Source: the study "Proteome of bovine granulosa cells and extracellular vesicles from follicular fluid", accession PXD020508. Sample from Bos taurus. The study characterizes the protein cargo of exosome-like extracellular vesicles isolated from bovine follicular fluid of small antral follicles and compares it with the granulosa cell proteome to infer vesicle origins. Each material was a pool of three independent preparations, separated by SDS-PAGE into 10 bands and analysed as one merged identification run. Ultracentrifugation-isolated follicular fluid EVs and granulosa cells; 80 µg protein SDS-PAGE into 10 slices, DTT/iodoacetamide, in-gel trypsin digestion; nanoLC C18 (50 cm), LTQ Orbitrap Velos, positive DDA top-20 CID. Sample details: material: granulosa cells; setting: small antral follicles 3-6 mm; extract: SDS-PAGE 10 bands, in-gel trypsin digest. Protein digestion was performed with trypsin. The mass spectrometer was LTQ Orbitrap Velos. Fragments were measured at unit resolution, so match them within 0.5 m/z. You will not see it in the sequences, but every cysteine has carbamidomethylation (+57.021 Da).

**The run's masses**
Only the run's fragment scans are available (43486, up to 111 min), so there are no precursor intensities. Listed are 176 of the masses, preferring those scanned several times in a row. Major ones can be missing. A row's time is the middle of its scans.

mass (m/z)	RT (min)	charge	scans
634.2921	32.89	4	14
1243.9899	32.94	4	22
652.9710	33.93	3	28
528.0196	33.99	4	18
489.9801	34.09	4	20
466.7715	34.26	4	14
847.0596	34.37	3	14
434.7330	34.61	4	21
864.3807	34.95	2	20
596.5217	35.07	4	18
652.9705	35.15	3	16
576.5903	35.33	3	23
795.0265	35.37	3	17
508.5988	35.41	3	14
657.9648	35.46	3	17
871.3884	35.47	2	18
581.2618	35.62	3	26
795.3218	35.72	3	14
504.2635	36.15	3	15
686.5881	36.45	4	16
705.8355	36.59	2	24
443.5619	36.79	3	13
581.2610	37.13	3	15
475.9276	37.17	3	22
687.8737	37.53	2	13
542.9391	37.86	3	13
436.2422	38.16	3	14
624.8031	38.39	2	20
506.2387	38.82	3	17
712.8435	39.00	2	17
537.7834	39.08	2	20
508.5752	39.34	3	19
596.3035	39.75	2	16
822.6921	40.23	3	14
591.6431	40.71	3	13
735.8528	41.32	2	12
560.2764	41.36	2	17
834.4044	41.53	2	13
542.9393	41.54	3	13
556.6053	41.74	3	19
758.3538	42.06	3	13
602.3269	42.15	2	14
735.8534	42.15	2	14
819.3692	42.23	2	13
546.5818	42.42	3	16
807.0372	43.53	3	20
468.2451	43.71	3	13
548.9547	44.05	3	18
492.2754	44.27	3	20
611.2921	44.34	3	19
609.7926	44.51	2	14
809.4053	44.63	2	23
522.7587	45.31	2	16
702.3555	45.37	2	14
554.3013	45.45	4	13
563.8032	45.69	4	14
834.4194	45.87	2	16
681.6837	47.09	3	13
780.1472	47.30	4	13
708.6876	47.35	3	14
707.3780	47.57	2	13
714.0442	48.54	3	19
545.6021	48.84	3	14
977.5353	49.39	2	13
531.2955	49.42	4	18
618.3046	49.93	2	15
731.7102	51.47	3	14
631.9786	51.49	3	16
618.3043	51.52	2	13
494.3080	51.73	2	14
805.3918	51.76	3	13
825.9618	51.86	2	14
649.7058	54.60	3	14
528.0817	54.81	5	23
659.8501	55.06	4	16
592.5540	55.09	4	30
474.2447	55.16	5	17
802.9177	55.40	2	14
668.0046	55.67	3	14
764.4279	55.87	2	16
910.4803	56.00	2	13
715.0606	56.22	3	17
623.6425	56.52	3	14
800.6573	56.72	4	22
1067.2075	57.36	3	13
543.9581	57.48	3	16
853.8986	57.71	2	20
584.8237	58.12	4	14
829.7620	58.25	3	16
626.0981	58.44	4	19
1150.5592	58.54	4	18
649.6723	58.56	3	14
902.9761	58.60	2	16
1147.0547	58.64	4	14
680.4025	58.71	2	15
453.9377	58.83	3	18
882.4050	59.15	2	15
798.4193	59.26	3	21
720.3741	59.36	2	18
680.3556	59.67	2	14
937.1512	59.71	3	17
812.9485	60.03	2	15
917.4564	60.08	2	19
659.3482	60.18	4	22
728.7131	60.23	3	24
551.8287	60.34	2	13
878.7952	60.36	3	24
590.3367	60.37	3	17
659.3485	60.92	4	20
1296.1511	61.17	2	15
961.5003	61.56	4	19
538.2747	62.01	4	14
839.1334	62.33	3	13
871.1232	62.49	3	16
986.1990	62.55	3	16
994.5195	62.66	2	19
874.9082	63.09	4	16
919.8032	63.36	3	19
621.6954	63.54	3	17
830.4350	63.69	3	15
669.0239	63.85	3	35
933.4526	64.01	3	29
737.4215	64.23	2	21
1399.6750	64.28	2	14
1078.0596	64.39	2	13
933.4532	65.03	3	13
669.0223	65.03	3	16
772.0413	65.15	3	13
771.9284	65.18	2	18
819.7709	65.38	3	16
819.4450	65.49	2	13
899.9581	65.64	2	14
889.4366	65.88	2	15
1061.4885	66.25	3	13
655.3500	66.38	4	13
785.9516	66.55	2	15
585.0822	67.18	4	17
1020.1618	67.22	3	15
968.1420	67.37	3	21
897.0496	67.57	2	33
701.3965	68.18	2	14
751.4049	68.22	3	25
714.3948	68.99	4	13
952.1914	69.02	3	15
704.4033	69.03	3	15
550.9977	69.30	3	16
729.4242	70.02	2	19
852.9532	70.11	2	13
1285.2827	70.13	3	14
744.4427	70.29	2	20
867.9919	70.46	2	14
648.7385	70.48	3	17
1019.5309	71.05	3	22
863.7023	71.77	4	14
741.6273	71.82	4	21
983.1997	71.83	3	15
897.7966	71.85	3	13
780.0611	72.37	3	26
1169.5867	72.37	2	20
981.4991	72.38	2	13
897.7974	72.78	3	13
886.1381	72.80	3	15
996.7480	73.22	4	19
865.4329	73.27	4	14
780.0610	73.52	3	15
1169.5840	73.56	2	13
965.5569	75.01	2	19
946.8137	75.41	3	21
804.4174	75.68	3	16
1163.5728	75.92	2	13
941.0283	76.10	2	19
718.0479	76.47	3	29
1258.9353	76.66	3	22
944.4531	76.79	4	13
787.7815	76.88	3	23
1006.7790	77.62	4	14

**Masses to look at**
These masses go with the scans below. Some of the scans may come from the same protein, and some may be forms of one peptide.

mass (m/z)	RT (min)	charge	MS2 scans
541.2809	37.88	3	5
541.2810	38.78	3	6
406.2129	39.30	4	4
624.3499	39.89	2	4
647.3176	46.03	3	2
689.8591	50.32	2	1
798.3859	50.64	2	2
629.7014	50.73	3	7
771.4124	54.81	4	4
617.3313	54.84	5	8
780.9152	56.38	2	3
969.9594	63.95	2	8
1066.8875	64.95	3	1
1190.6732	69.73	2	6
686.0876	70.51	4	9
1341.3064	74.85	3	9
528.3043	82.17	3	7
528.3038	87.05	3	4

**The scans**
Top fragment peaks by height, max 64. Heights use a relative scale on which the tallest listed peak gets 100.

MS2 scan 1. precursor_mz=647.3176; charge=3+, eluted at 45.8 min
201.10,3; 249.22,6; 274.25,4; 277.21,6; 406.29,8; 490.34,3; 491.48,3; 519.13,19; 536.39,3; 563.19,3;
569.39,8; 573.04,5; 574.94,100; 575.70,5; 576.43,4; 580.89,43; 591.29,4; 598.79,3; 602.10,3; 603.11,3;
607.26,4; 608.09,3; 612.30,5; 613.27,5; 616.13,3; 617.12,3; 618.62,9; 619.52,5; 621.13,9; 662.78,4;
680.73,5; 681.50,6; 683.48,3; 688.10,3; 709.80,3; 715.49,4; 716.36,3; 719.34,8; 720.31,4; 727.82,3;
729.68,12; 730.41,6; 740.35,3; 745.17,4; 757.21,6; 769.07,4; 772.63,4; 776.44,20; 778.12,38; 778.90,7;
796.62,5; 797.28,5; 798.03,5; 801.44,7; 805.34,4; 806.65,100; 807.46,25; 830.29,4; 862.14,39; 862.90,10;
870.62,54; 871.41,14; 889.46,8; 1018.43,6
Peptide candidates: {"TVQGPPSSDYIFERESK": "90%"}
Protein: Ornithine aminotransferase, mitochondrial (OAT, Q3ZCF5)
Fragment ions:
201.10 b2
519.13 y4 or y13+++
536.39 y8++
580.89 y15+++
729.68 y12++
778.12 y13++
806.65 y14++
870.62 y15++

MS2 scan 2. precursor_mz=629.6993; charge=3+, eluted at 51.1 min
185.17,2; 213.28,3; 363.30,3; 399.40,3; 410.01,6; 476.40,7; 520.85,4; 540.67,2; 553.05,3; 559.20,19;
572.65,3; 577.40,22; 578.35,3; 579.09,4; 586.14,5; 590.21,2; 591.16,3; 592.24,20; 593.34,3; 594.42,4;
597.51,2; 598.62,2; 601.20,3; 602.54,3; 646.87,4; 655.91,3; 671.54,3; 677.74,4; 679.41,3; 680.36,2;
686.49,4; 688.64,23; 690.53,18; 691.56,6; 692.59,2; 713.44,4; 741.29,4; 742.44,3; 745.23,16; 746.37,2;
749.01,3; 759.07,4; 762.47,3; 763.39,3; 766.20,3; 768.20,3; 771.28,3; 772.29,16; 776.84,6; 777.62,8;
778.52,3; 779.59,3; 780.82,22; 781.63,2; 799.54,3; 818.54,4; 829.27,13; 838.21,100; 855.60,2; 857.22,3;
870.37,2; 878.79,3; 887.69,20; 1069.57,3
Peptide candidates: {"IVDALKSQVDKLTLTSR": "99%"}
Protein: Ornithine aminotransferase, mitochondrial (OAT, Q3ZCF5)
Fragment ions:
185.17 a2
213.28 b2
363.30 y3
399.40 b4
476.40 y4
559.20 y15+++ or y5-H2O
577.40 y5
578.35 y5 iso1
592.24 y16+++
688.64 y12++
690.53 y6
691.56 y6 iso1
745.23 y13++
780.82 y14++
818.54 y7
829.27 y15-H2O++
838.21 y15++
855.60 b8
857.22 b16++
887.69 y16++
1069.57 b10

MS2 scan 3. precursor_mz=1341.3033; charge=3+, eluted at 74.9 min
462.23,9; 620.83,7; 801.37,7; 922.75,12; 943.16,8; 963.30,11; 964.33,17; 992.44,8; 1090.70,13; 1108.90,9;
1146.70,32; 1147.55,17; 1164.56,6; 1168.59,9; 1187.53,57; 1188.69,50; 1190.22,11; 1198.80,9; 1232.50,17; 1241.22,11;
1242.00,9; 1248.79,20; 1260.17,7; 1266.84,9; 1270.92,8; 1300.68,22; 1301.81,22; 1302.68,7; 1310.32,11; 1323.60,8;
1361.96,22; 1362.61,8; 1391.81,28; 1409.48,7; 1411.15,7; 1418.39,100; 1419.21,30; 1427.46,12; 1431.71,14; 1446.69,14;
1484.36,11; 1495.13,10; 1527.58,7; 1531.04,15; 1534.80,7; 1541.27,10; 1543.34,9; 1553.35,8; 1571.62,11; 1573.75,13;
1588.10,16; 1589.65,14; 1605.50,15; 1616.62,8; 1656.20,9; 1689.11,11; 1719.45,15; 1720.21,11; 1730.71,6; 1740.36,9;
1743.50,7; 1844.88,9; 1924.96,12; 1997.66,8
Peptide candidates: {"TLSAISSSTDPTSYDGFGPFM[+15.9949]PGFEIIPYNDLPALER": "60%"}
Protein: Ornithine aminotransferase, mitochondrial (OAT, Q3ZCF5), if the peptide is right
Fragment ions:
922.75 y16++
943.16 b19++
963.30 b10
1090.70 y9
1146.70 y20++
1187.53 y10
1188.69 y10 iso1
1248.79 y22++ or b13
1300.68 y11
1301.81 y11 iso1
1361.96 b26++
1409.48 b27-H2O++
1418.39 b27++
1588.10 y28++
1605.50 b30++
1719.45 b32++
1730.71 b17

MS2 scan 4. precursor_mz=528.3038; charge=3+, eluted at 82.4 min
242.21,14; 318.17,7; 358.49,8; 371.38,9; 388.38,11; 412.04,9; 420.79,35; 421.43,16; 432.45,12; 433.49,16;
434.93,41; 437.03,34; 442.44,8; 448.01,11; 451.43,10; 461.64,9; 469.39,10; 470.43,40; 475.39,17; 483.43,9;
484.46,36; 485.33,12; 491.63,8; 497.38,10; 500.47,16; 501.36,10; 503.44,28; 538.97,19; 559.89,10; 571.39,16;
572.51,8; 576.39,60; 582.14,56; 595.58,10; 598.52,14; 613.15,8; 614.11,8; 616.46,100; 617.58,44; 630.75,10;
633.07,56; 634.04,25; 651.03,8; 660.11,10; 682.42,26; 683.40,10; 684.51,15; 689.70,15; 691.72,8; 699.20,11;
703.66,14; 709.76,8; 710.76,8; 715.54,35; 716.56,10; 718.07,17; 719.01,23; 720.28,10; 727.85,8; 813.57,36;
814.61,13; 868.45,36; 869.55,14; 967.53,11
Peptide candidates: {"RTTHPQFVIATRR": "45%"}
Protein: 5,6-dihydroxyindole-2-carboxylic acid oxidase (TYRP1, Q8WN57), if the peptide is right
Fragment ions:
358.49 y6++
432.45 y3
434.93 b7++
484.46 b8++
503.44 y4
576.39 b10++
598.52 y5-H2O
613.15 y10++
616.46 y5
617.58 y5 iso1
715.54 y6
716.56 y6 iso1
868.45 b7
869.55 b7 iso1
967.53 b8

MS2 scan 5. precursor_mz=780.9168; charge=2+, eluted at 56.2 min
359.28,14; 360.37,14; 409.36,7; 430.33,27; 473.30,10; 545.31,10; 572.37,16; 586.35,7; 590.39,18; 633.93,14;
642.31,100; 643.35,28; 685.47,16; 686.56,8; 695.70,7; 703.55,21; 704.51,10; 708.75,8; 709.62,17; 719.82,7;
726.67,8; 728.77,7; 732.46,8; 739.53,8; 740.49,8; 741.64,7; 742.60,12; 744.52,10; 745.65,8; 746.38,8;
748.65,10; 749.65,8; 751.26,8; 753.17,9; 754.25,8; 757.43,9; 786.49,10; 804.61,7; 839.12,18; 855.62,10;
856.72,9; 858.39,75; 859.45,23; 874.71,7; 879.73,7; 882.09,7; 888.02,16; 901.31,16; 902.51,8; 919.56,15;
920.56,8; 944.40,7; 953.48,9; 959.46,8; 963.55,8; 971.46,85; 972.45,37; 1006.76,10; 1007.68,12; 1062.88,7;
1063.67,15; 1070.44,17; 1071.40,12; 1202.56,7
Peptide candidates: {"LYTLVLTDPDAPSR": "99%"}
Protein: Phosphatidylethanolamine-binding protein 1 (PEBP1, P13696)
Fragment ions:
359.28 y3
430.33 y4
473.30 b4-H2O
545.31 y5
572.37 b5-H2O
590.39 b5
642.31 y6
643.35 y6 iso1
685.47 b6-H2O
686.56 b6-H2O iso1
703.55 b6
704.51 b6 iso1
740.49 y7-NH3
757.43 y7
786.49 b7-H2O
804.61 b7
858.39 y8
859.45 y8 iso1
919.56 b8
920.56 b8 iso1
953.48 y9-H2O
971.46 y9
972.45 y9 iso1
1070.44 y10
1071.40 y10 iso1
1202.56 b11

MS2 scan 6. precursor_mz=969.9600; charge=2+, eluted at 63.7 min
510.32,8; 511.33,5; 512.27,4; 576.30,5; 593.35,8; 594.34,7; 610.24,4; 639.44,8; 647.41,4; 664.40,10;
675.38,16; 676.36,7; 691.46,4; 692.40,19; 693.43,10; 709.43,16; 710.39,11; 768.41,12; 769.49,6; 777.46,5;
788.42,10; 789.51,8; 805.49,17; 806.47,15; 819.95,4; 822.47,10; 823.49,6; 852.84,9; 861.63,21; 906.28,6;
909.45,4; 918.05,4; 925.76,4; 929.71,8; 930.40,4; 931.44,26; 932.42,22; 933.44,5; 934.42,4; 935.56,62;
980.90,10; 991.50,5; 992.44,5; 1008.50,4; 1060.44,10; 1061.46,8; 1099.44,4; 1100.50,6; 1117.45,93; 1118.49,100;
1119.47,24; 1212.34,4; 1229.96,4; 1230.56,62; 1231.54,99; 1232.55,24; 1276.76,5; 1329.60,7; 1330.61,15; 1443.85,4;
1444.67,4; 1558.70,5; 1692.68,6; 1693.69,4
Peptide candidates: {"AFYNNVLGEYEEYVTK": "99%"}
Protein: Ornithine aminotransferase, mitochondrial (OAT, Q3ZCF5)
Fragment ions:
510.32 y4
593.35 b5-NH3
610.24 b5
639.44 y5
691.46 b6-H2O
692.40 b6-NH3
693.43 b6-NH3 iso1
709.43 b6
768.41 y6
769.49 y6 iso1
805.49 b7-NH3
822.47 b7
823.49 b7 iso1
931.44 y7
991.50 b9-NH3
1008.50 b9
1060.44 y8
1061.46 y8 iso1
1099.44 y9-H2O
1100.50 y9-NH3
1117.45 y9
1230.56 y10
1329.60 y11
1443.85 y12
1444.67 y12 iso1

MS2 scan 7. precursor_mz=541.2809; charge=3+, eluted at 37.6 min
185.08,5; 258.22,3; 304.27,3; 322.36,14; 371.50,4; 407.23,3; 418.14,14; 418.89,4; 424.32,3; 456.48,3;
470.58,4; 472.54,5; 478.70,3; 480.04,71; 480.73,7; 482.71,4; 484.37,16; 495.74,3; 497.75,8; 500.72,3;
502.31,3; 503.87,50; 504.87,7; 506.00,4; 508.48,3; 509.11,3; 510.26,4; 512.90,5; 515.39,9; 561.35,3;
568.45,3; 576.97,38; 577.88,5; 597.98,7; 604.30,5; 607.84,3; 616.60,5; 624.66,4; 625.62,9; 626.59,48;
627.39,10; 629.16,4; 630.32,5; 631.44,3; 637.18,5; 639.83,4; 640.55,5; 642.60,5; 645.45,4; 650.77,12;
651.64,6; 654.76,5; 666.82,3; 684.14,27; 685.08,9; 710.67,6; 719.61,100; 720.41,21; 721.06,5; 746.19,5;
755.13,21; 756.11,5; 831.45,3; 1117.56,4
Peptide candidates: {"LAADVGKSGSEREFR": "99%"}
Protein: ADP/ATP translocase 3 (SLC25A6, P32007)
Fragment ions:
185.08 b2
322.36 y2
418.14 y11+++
480.04 y13+++
484.37 y8++
497.75 y14-H2O+++
503.87 y14+++
508.48 b11++
576.97 y10++
626.59 y11++
650.77 b13++
684.14 y12++
719.61 y13++
755.13 y14++

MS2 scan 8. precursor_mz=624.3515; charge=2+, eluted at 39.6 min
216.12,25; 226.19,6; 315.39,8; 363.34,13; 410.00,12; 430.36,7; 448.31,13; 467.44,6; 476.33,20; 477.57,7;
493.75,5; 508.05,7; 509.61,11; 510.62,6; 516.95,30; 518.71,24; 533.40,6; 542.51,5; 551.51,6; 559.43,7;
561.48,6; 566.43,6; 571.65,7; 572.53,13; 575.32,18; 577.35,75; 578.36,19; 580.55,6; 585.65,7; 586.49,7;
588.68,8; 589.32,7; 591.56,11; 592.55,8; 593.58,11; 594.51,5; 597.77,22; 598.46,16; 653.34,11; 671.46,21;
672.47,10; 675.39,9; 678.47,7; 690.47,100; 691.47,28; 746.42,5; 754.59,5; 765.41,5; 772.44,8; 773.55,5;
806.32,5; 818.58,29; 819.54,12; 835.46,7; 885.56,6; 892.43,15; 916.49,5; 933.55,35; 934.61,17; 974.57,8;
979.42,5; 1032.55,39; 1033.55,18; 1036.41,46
Relative to scan 2, this peptide measures about 639.39 Da lighter. The peaks in common include that scan's y3, y4, y5, y6 and y7. Shifted by that mass: that scan's b8 to 216.12 (b2 here), b10 to 430.36 (b4 here).
Peptide candidates: {"SQVDKLTLTSR": "99%"}
Protein: Ornithine aminotransferase, mitochondrial (OAT, Q3ZCF5)
Fragment ions:
216.12 b2
363.34 y3
410.00 y7++
430.36 b4
467.44 y8++
476.33 y4
516.95 y9++
559.43 y5-H2O
577.35 y5
578.36 y5 iso1
653.34 b6-H2O
671.46 b6
690.47 y6
691.47 y6 iso1
754.59 b7-H2O
772.44 b7
773.55 b7 iso1
818.58 y7
819.54 y7 iso1
885.56 b8
916.49 y8-NH3
933.55 y8
934.61 y8 iso1
1032.55 y9
1033.55 y9 iso1

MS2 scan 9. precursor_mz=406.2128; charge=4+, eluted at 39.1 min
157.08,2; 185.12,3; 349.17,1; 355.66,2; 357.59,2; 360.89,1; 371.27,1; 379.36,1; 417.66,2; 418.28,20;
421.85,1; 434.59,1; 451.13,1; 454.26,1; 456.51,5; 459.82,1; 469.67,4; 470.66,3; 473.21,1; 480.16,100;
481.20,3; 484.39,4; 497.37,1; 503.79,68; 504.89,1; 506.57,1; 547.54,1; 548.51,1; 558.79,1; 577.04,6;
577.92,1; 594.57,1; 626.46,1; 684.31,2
Same neutral mass as scan 7, in a different charge state. Shared peaks include scan 7's b2, y8++, y10++, y11+++, y12++, y13+++ and y14+++.
Peptide candidates: {"LAADVGKSGSEREFR": "99%"}
Protein: ADP/ATP translocase 3 (SLC25A6, P32007)
Fragment ions:
185.12 b2
418.28 y11+++
456.51 y12+++
480.16 y13+++
484.39 y8++
503.79 y14+++
577.04 y10++
684.31 y12++

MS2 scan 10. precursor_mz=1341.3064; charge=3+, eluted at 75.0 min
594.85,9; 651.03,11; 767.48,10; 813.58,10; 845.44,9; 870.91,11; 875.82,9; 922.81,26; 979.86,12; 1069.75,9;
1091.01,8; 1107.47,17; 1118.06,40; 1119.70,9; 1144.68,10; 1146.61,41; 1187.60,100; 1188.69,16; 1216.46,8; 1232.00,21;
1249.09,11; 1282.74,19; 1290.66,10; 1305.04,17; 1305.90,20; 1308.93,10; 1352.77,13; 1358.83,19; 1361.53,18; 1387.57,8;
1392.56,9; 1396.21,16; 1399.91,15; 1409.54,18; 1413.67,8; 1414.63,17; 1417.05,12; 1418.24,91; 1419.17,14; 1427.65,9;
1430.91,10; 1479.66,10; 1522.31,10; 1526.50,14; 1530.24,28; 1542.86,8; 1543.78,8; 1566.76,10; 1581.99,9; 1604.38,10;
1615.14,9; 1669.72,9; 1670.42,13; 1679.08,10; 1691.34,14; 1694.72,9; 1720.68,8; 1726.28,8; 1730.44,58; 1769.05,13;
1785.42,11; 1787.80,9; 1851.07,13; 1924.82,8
Peptide candidates: {"TLSAISSSTDPTSYDGFGPFM[+15.9949]PGFEIIPYNDLPALER": "90%"}
Protein: Ornithine aminotransferase, mitochondrial (OAT, Q3ZCF5)
Fragment ions:
845.44 y14++
1069.75 y18++
1118.06 y19++
1146.61 y20++
1187.60 y10
1188.69 y10 iso1
1305.04 b25++
1305.90 y23++
1361.53 b26++
1387.57 y24++
1413.67 y12
1418.24 b27++
1430.91 y25++
1526.50 b15
1530.24 y27++
1542.86 y13
1543.78 y13 iso1
1730.44 b17
1769.05 y32++
1787.80 b18

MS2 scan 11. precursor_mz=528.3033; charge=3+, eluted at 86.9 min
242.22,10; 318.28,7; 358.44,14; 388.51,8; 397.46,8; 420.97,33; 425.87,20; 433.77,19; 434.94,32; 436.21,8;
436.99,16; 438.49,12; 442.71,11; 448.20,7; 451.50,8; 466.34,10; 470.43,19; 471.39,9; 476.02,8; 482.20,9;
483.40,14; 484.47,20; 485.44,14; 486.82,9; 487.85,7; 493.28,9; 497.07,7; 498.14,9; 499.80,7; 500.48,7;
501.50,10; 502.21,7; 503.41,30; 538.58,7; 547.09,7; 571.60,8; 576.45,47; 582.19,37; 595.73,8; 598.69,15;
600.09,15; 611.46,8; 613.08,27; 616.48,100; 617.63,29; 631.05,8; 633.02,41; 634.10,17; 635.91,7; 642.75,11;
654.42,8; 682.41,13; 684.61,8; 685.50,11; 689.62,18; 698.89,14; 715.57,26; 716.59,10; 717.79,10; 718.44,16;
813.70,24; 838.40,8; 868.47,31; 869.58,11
Peptide candidates: {"RTTHPQFVIATRR": "35%"}
Protein: 5,6-dihydroxyindole-2-carboxylic acid oxidase (TYRP1, Q8WN57), if the peptide is right
Fragment ions:
358.44 y6++
434.94 b7++
484.47 b8++
503.41 y4
576.45 b10++
613.08 y10++
616.48 y5
617.63 y5 iso1
654.42 y11-H2O++
715.57 y6
716.59 y6 iso1
868.47 b7
869.58 b7 iso1

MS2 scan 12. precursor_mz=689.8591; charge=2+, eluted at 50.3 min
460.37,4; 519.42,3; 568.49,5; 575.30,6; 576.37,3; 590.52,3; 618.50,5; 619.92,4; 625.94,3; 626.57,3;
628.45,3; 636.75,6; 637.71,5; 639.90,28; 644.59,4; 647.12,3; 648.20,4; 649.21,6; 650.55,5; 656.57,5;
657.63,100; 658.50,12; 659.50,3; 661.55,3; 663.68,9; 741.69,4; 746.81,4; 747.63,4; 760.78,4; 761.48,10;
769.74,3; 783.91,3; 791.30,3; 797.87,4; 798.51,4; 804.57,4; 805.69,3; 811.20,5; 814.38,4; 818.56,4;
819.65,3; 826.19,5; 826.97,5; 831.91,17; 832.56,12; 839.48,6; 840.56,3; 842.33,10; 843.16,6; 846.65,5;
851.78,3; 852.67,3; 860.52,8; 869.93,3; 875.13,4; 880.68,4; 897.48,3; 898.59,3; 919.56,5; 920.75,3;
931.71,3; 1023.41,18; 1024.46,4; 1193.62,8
Peptide candidates: {"GKGIYVWDVEGR": "99%"}
Protein: Ornithine aminotransferase, mitochondrial (OAT, Q3ZCF5)
Fragment ions:
460.37 y4
519.42 b5
575.30 y5
618.50 b6
761.48 y6
804.57 b7
860.52 y7
919.56 b8
920.75 b8 iso1
1023.41 y8
1024.46 y8 iso1
1193.62 y10

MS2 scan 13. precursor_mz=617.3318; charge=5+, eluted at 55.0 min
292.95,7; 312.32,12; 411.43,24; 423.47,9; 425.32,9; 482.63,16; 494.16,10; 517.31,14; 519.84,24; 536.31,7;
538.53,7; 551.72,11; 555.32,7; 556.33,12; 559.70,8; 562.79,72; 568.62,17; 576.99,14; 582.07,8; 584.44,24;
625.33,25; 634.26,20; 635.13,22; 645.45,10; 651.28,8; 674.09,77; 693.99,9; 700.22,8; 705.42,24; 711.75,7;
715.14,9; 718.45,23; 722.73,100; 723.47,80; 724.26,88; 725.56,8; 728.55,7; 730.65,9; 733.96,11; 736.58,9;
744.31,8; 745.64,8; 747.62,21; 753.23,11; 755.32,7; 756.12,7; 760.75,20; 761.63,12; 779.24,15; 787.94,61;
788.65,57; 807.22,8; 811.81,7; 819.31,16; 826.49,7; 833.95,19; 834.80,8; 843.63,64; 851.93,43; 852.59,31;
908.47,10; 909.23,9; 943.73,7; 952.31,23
Peptide candidates: {"PVDLSKWSGPLSLQEVDERPQHPLQVK": "99%"}
Protein: Phosphatidylethanolamine-binding protein 1 (PEBP1, P13696)
Fragment ions:
292.95 y5++
425.32 b4
568.62 y14+++
584.44 y5
674.09 y11++
723.47 y12++
724.26 y19+++
753.23 y20+++
787.94 y13++
819.31 b15++
826.49 b7
851.93 y14++
908.47 y15++

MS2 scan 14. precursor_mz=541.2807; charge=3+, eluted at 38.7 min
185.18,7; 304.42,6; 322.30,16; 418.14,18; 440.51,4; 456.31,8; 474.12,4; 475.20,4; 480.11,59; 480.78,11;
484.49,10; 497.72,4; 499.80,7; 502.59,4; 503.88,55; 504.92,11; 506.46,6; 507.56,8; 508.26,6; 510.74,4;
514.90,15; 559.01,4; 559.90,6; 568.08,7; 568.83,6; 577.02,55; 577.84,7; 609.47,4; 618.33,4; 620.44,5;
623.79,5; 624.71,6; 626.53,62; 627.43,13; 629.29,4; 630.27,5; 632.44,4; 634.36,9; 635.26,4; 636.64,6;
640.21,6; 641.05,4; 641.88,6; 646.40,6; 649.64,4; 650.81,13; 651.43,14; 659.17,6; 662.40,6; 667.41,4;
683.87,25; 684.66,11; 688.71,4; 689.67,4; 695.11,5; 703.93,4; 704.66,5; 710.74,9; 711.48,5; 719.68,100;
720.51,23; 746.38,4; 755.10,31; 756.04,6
Same precursor as scan 7. Recurring here: that scan's y10++, y11++, y11+++, y12++, y13++, y13+++, y14++ and y14+++.
Peptide candidates: {"LAADVGKSGSEREFR": "99%"}
Protein: ADP/ATP translocase 3 (SLC25A6, P32007)
Fragment ions:
185.18 b2
322.30 y2
418.14 y11+++
480.11 y13+++
484.49 y8++
503.88 y14+++
577.02 y10++
626.53 y11++
650.81 b13++
683.87 y12++
719.68 y13++
755.10 y14++

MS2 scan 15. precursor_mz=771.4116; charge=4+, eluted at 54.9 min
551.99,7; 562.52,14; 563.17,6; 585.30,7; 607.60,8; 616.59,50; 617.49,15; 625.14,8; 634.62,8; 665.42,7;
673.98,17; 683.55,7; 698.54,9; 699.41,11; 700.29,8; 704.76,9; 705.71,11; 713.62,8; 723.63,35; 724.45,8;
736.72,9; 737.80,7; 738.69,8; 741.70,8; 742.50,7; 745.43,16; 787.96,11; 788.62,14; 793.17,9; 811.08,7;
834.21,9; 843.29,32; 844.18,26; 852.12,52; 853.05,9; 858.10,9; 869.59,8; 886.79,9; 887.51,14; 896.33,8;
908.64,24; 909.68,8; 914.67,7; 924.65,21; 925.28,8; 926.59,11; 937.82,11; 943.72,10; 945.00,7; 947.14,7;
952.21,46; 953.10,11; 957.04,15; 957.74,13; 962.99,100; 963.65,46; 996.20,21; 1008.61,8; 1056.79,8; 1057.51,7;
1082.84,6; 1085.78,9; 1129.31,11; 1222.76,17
The same neutral mass as scan 13, at another charge and at about the same time. The peaks in common include that scan's y11++, y12++, y13++, y14++ and y15++.
Peptide candidates: {"PVDLSKWSGPLSLQEVDERPQHPLQVK": "99%"}
Protein: Phosphatidylethanolamine-binding protein 1 (PEBP1, P13696)
Fragment ions:
551.99 y9++
616.59 y10++
634.62 b12++
673.98 y11++
723.63 y12++
787.96 y13++
852.12 y14++
858.10 y22+++
908.64 y15++
924.65 y24+++
926.59 b17++
952.21 y16++
962.99 y25+++
996.20 y26+++
1008.61 y17++
1085.78 y19++
1129.31 y20++

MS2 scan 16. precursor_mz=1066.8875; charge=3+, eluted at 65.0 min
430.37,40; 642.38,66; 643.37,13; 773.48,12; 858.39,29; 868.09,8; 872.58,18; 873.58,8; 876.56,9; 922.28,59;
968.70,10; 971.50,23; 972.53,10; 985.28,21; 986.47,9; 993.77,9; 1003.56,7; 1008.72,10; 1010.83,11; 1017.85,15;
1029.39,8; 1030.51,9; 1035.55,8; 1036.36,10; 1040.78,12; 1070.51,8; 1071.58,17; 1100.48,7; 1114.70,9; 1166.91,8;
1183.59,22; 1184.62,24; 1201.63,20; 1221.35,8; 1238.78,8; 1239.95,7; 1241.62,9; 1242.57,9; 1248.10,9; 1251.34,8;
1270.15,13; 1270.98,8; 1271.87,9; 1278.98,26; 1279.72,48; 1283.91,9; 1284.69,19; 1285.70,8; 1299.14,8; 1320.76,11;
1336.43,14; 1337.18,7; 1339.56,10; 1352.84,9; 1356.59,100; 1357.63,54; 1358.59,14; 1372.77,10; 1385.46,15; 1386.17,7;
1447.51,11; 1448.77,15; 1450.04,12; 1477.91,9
Relative to scan 5, the neutral mass is about 1637.82 Da heavier. The peaks in common include scan 5's y4, y6, y8, y9 and y10.
Peptide candidates: {"NRPTSITWDGLDPGKLYTLVLTDPDAPSR": "99%"}
Protein: Phosphatidylethanolamine-binding protein 1 (PEBP1, P13696)
Fragment ions:
430.37 y4
642.38 y6
643.37 y6 iso1
858.39 y8
876.56 b16++
922.28 y17++
971.50 y9
972.53 y9 iso1
1008.72 b18++
1036.36 y19++
1070.51 y10
1071.58 b9
1100.48 a10
1114.70 b20++
1183.59 y11
1241.62 b11
1270.15 b23-H2O++
1284.69 y12
1285.70 y12 iso1
1356.59 b12
1357.63 b12 iso1
1385.46 b25++

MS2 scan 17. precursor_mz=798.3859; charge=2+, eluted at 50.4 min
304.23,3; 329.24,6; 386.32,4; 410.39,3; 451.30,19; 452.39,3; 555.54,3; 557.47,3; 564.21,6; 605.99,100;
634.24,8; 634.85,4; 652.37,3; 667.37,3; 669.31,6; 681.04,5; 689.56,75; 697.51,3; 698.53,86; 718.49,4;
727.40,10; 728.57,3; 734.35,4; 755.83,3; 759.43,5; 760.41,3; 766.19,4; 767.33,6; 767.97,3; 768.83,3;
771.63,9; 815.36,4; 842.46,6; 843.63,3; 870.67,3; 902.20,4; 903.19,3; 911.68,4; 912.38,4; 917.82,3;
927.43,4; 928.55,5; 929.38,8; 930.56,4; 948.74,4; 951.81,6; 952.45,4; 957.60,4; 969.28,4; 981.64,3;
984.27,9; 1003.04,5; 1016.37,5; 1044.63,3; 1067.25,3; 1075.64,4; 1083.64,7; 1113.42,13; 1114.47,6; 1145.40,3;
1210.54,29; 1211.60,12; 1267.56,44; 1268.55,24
Compared with scan 1, this peptide measures about 344.17 Da lighter. Shifted by that mass, divided by the ion's charge: scan 1's y13++ to 605.99 (y10++ here), y14++ to 634.24 (y11++ here), y15++ to 698.53 (y12++ here).
Peptide candidates: {"TVQGPPSSDYIFER": "99%"}
Protein: Ornithine aminotransferase, mitochondrial (OAT, Q3ZCF5)
Fragment ions:
304.23 y2
329.24 b3
386.32 b4
451.30 y3
452.39 y3 iso1
564.21 y4
605.99 y10++
634.24 y11++
667.37 b7
689.56 y12-H2O++
698.53 y12++
727.40 y5
728.57 y5 iso1
842.46 y6
843.63 y6 iso1
912.38 y7-NH3
929.38 y7
930.56 y7 iso1
1016.37 y8
1113.42 y9
1114.47 y9 iso1
1145.40 b11
1210.54 y10
1211.60 y10 iso1
1267.56 y11
1268.55 y11 iso1

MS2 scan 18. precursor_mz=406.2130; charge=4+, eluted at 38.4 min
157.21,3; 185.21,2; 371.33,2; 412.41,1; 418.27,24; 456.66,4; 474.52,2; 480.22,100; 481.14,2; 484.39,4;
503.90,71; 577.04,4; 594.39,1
Same precursor as scan 9. The peaks in common include scan 9's b2, y8++, y10++, y11+++, y13+++ and y14+++.
Peptide candidates: {"LAADVGKSGSEREFR": "99%"}
Protein: ADP/ATP translocase 3 (SLC25A6, P32007)
Fragment ions:
185.21 b2
418.27 y11+++
480.22 y13+++
484.39 y8++
503.90 y14+++
577.04 y10++

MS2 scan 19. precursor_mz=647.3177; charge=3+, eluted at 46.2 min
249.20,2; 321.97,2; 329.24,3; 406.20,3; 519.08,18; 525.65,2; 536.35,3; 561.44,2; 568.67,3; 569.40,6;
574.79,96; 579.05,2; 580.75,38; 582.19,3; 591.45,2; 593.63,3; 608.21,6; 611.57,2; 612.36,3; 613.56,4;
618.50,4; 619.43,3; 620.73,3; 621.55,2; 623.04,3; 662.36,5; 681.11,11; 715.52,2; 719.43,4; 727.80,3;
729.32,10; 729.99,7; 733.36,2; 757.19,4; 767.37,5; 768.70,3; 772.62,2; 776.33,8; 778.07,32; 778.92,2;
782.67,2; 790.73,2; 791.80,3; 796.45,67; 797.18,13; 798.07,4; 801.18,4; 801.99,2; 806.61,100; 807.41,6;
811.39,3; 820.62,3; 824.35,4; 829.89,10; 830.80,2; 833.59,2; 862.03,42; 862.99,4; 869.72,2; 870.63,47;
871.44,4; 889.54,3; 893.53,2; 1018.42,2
The same precursor as scan 1 and at about the same time. Recurring here: scan 1's y8++, y12++, y13++, y14++, y15++ and y15+++.
Peptide candidates: {"TVQGPPSSDYIFERESK": "99%"}
Protein: Ornithine aminotransferase, mitochondrial (OAT, Q3ZCF5)
Fragment ions:
329.24 b3
519.08 y13+++ or y4
536.35 y8++
580.75 y15+++
681.11 y11++
729.32 y12++
778.07 y13++
806.61 y14++
870.63 y15++

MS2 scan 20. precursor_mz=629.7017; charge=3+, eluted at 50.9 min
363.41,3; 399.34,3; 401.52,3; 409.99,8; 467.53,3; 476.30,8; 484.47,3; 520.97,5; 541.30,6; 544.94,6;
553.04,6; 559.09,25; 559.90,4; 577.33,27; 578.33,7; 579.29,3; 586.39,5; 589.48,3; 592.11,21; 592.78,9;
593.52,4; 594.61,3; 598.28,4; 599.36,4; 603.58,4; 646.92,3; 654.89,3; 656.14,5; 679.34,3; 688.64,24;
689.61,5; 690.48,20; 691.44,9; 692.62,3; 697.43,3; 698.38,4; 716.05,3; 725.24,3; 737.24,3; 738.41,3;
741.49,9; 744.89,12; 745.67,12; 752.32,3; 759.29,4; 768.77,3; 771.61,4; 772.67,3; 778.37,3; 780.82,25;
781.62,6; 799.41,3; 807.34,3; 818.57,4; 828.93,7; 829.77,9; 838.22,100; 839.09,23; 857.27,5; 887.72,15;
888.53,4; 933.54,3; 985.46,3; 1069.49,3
The same precursor as scan 2 and at about the same time. Shared peaks include scan 2's y6, y7, y12++, y13++, y14++, y15++, y16++ and y16+++.
Peptide candidates: {"IVDALKSQVDKLTLTSR": "99%"}
Protein: Ornithine aminotransferase, mitochondrial (OAT, Q3ZCF5)
Fragment ions:
399.34 b4
409.99 y7++
476.30 y4
577.33 y5
578.33 y5 iso1
592.11 y16+++
688.64 y12++
690.48 y6
691.44 y6 iso1
744.89 y13++
780.82 y14++
818.57 y7
838.22 y15++
887.72 y16++
933.54 y8
1069.49 b10

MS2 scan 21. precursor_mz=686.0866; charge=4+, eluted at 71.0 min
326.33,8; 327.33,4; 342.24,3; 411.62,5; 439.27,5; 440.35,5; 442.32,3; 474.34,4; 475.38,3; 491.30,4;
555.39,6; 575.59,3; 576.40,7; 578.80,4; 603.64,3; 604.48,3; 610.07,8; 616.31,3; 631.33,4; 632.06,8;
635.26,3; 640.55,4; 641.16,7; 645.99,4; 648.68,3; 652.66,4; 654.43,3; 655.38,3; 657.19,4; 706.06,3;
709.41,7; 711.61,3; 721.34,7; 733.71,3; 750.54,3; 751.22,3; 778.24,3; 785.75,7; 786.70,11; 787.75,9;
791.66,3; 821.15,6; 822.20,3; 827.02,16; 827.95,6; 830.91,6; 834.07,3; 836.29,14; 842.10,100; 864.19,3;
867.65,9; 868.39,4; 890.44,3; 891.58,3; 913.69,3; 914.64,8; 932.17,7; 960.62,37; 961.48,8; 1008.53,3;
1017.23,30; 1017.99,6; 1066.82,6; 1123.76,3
Peptide candidates: {"AFYNNVLGEYEEYVTKLFNYHK": "99%"}
Protein: Ornithine aminotransferase, mitochondrial (OAT, Q3ZCF5)
Fragment ions:
610.07 b5
721.34 y11++
821.15 y6
842.10 y20+++
867.65 y13++
960.62 y15++
1017.23 y16++ or b17++

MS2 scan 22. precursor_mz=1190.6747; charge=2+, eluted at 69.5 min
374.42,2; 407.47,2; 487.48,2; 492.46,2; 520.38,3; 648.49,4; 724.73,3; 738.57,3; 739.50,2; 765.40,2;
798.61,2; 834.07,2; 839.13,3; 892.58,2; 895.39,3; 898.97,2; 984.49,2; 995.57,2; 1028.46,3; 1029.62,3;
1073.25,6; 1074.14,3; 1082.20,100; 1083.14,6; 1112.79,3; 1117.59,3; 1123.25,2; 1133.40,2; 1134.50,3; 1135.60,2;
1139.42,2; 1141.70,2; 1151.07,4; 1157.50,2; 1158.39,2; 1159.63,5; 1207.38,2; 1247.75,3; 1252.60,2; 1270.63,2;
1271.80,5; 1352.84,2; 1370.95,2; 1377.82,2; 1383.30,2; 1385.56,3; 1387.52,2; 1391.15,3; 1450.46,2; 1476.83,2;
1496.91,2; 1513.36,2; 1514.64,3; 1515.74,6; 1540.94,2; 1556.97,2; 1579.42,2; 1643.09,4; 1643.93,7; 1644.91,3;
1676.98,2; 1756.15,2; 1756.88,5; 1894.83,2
Peptide candidates: {"FAPPLVIKEDEILEAVEIINK": "90%"}
Protein: Ornithine aminotransferase, mitochondrial (OAT, Q3ZCF5)
Fragment ions:
738.57 b7
995.57 b9
1028.46 y9
1141.70 y10
1352.84 b12
1385.56 y12
1514.64 y13

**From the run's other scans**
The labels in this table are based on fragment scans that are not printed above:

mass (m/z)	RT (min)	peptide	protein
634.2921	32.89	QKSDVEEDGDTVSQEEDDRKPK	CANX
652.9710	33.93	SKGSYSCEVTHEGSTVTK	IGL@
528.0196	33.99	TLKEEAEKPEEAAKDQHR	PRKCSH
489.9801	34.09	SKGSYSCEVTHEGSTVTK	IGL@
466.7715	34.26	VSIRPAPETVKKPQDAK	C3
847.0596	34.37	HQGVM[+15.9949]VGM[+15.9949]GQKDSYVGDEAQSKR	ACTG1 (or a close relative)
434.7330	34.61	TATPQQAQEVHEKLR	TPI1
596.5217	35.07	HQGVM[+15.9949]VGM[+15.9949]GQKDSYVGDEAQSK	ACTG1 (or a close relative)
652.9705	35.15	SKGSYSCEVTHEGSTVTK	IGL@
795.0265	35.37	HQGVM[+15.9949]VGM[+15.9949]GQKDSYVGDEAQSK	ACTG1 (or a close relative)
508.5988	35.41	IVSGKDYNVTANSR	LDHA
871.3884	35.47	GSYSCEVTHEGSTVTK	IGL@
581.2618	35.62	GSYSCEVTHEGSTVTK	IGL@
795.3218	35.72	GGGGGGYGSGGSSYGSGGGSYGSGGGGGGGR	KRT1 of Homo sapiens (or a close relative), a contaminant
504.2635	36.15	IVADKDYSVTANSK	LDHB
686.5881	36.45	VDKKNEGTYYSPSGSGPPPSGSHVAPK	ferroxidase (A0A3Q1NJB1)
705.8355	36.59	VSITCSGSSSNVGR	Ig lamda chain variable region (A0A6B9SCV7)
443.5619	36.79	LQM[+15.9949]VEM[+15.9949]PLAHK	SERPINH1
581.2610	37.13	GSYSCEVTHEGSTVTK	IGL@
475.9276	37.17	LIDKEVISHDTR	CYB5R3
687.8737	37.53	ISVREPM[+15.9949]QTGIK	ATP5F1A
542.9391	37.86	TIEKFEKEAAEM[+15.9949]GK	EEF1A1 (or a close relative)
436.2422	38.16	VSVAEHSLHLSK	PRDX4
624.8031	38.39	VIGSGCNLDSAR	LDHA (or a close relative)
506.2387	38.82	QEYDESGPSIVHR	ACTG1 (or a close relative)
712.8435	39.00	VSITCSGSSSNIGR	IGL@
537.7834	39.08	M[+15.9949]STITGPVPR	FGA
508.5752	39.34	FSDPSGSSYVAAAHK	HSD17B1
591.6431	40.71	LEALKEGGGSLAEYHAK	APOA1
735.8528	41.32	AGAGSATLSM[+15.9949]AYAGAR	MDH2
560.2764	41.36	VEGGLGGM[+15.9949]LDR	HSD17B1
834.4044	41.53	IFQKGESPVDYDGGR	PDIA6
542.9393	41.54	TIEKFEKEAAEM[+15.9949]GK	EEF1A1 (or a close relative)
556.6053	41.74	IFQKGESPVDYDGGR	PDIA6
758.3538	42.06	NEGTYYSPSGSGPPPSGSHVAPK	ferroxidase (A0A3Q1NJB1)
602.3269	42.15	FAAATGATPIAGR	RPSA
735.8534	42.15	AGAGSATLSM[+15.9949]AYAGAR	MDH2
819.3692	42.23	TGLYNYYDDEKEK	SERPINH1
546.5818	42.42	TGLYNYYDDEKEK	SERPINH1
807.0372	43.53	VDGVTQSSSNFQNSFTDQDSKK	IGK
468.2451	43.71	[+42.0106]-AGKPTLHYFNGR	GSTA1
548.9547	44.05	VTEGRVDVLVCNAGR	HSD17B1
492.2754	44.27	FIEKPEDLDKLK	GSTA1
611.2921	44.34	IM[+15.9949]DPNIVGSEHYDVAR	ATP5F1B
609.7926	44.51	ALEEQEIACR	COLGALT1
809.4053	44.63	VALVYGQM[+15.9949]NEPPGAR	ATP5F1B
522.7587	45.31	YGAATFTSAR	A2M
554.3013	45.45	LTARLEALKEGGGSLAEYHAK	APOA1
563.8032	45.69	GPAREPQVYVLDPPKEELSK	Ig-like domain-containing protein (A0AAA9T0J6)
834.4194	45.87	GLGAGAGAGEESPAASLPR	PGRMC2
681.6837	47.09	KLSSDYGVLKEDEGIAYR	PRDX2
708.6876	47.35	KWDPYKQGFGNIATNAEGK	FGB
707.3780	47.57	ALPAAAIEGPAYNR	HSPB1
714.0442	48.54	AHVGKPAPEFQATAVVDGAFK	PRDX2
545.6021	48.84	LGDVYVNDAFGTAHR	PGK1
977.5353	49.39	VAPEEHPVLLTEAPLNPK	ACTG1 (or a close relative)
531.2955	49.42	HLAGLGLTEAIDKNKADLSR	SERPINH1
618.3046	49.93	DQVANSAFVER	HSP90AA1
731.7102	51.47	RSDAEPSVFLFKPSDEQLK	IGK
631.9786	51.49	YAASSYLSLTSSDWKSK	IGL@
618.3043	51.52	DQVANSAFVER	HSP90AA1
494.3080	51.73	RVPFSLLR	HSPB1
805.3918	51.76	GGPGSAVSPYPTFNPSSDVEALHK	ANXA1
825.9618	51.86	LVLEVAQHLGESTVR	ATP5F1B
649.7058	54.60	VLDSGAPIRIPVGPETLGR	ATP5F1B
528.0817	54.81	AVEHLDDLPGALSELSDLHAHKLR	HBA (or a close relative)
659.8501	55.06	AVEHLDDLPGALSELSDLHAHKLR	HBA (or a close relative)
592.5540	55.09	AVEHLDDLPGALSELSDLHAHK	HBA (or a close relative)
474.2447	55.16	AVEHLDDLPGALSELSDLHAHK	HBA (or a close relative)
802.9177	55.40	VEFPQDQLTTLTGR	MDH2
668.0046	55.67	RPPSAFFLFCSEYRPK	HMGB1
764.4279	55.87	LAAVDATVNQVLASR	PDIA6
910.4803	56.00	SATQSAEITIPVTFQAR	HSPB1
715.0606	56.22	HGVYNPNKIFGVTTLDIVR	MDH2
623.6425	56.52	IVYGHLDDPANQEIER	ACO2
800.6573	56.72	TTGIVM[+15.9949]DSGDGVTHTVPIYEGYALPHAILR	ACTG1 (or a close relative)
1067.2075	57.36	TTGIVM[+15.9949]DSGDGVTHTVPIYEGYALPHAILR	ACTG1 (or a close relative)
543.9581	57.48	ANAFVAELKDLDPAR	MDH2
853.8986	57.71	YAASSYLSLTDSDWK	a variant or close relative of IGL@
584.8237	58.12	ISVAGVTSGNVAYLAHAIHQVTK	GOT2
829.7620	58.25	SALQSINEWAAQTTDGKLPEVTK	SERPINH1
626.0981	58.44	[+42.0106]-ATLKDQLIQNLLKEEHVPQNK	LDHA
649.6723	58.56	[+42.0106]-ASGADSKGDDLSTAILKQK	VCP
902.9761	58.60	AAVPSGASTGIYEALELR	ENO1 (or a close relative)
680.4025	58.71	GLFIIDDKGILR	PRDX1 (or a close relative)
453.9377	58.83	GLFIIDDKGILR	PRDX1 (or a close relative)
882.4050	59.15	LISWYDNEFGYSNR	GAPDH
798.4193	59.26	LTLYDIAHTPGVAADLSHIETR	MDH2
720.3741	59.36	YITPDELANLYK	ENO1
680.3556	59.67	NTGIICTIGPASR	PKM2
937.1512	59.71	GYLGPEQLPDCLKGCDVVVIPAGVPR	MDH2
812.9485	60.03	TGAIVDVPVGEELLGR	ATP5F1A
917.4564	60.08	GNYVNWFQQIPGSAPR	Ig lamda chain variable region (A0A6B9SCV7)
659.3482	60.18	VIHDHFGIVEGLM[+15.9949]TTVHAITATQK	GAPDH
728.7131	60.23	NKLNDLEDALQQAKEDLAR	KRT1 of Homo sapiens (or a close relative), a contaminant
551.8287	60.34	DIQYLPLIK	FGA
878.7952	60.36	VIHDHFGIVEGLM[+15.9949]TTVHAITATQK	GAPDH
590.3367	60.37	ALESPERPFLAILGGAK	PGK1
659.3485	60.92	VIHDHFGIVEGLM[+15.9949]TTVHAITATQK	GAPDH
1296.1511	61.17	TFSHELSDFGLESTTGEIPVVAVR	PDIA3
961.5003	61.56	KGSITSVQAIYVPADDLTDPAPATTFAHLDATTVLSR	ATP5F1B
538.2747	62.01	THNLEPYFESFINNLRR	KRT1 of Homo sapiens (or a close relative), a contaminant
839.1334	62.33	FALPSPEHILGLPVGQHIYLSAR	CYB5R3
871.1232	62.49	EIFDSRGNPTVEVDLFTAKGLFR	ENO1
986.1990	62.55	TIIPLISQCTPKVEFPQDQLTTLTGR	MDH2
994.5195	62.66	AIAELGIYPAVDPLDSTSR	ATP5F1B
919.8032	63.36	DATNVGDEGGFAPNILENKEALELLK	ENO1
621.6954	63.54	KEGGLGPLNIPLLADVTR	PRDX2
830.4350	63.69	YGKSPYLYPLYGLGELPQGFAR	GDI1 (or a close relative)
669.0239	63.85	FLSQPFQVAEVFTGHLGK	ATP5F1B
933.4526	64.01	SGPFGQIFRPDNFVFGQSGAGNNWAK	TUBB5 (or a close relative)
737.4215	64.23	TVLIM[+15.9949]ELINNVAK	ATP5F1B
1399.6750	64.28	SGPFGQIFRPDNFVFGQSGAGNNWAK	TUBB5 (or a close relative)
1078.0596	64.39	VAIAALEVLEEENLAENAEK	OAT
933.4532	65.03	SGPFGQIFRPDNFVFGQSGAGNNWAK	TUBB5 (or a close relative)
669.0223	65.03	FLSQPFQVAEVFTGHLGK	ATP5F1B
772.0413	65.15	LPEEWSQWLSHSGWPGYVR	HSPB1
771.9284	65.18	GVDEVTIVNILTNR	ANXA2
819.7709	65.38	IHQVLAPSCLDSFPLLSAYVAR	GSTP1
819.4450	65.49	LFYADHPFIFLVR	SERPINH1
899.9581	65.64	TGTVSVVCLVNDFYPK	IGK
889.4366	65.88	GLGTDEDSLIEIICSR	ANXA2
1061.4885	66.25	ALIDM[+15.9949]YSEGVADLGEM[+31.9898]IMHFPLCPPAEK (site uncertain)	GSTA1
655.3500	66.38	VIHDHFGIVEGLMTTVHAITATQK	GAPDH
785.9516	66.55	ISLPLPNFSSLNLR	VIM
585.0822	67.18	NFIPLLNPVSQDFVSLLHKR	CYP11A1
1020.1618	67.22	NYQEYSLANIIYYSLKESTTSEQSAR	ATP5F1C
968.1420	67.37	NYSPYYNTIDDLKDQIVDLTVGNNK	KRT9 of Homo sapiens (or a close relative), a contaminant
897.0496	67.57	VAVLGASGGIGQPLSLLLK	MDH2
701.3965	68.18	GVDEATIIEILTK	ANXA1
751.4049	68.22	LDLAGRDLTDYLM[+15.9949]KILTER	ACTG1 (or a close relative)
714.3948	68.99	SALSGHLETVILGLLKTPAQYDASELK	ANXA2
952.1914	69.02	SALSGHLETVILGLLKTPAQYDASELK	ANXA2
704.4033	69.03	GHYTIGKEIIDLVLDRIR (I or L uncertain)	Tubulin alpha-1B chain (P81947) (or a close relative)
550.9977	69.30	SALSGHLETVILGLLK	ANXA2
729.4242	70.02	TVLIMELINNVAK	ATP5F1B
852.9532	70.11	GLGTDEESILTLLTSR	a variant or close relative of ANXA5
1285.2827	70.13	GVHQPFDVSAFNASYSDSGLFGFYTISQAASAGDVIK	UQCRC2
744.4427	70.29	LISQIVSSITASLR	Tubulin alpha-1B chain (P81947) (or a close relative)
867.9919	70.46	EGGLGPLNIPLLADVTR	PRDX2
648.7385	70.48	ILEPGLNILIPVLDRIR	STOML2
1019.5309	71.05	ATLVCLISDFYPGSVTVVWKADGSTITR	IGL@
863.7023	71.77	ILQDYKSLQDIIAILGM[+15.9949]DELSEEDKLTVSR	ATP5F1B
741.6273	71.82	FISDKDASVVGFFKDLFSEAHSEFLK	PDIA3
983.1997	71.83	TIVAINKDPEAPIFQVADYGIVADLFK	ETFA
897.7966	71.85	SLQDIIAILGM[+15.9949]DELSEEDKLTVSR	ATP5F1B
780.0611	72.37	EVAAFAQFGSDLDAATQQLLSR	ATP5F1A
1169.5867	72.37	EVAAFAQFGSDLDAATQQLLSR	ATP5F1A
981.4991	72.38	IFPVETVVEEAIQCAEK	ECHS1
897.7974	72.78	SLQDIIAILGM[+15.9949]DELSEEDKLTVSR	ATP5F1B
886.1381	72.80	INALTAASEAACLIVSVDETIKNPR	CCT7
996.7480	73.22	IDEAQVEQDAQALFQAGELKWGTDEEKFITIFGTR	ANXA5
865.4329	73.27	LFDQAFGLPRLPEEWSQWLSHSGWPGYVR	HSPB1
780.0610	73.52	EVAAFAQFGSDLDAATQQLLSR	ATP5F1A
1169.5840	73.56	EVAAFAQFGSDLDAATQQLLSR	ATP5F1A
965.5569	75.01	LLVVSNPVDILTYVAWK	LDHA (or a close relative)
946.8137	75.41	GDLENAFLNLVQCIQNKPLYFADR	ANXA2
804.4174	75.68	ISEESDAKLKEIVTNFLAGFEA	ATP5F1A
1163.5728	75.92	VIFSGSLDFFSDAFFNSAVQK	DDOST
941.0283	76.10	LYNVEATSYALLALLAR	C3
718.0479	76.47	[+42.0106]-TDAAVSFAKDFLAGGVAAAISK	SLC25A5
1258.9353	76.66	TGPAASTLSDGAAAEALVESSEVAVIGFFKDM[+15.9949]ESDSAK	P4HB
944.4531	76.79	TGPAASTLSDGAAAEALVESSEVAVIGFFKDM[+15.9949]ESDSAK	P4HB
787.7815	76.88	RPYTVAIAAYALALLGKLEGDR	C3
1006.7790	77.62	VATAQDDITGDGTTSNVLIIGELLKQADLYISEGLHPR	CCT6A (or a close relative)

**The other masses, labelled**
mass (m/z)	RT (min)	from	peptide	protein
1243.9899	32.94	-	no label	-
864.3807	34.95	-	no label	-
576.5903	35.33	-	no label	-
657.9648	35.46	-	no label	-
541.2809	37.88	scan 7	LAADVGKSGSEREFR	SLC25A6
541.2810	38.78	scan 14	LAADVGKSGSEREFR	SLC25A6
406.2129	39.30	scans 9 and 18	LAADVGKSGSEREFR	SLC25A6
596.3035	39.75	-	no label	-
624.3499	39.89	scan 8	SQVDKLTLTSR	OAT
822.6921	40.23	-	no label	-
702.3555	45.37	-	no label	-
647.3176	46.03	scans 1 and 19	TVQGPPSSDYIFERESK	OAT
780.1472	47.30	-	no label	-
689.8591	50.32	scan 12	GKGIYVWDVEGR	OAT
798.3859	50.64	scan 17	TVQGPPSSDYIFER	OAT
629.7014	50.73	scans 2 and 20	IVDALKSQVDKLTLTSR	OAT
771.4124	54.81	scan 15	PVDLSKWSGPLSLQEVDERPQHPLQVK	PEBP1
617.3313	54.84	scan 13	PVDLSKWSGPLSLQEVDERPQHPLQVK	PEBP1
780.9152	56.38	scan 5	LYTLVLTDPDAPSR	PEBP1
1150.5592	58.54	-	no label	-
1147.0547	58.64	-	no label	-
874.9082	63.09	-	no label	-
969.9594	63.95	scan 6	AFYNNVLGEYEEYVTK	OAT
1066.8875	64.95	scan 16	NRPTSITWDGLDPGKLYTLVLTDPDAPSR	PEBP1
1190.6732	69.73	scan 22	FAPPLVIKEDEILEAVEIINK	OAT
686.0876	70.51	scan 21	AFYNNVLGEYEEYVTKLFNYHK	OAT
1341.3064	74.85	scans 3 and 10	TLSAISSSTDPTSYDGFGPFM[+15.9949]PGFEIIPYNDLPALER	OAT
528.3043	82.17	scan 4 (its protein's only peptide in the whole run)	RTTHPQFVIATRR (only a guess)	TYRP1, if the peptide is right (rests on one peptide)
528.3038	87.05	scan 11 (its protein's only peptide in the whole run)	RTTHPQFVIATRR (only a guess)	TYRP1, if the peptide is right (rests on one peptide)

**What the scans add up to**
- Scans 1, 2, 6, 8, 10, 12, 17, 19, 20, 21 and 22: 9 peptides of Ornithine aminotransferase, mitochondrial (OAT, Q3ZCF5). These scans cover residues 33-49, 65-76, 97-135, 181-217 and 414-434 of its 439 residues. Scan 3 may belong here too.
- Scans 5, 13, 15 and 16: 3 peptides of Phosphatidylethanolamine-binding protein 1 (PEBP1, P13696). These scans cover residues 2-28 and 48-76 of its 187 residues.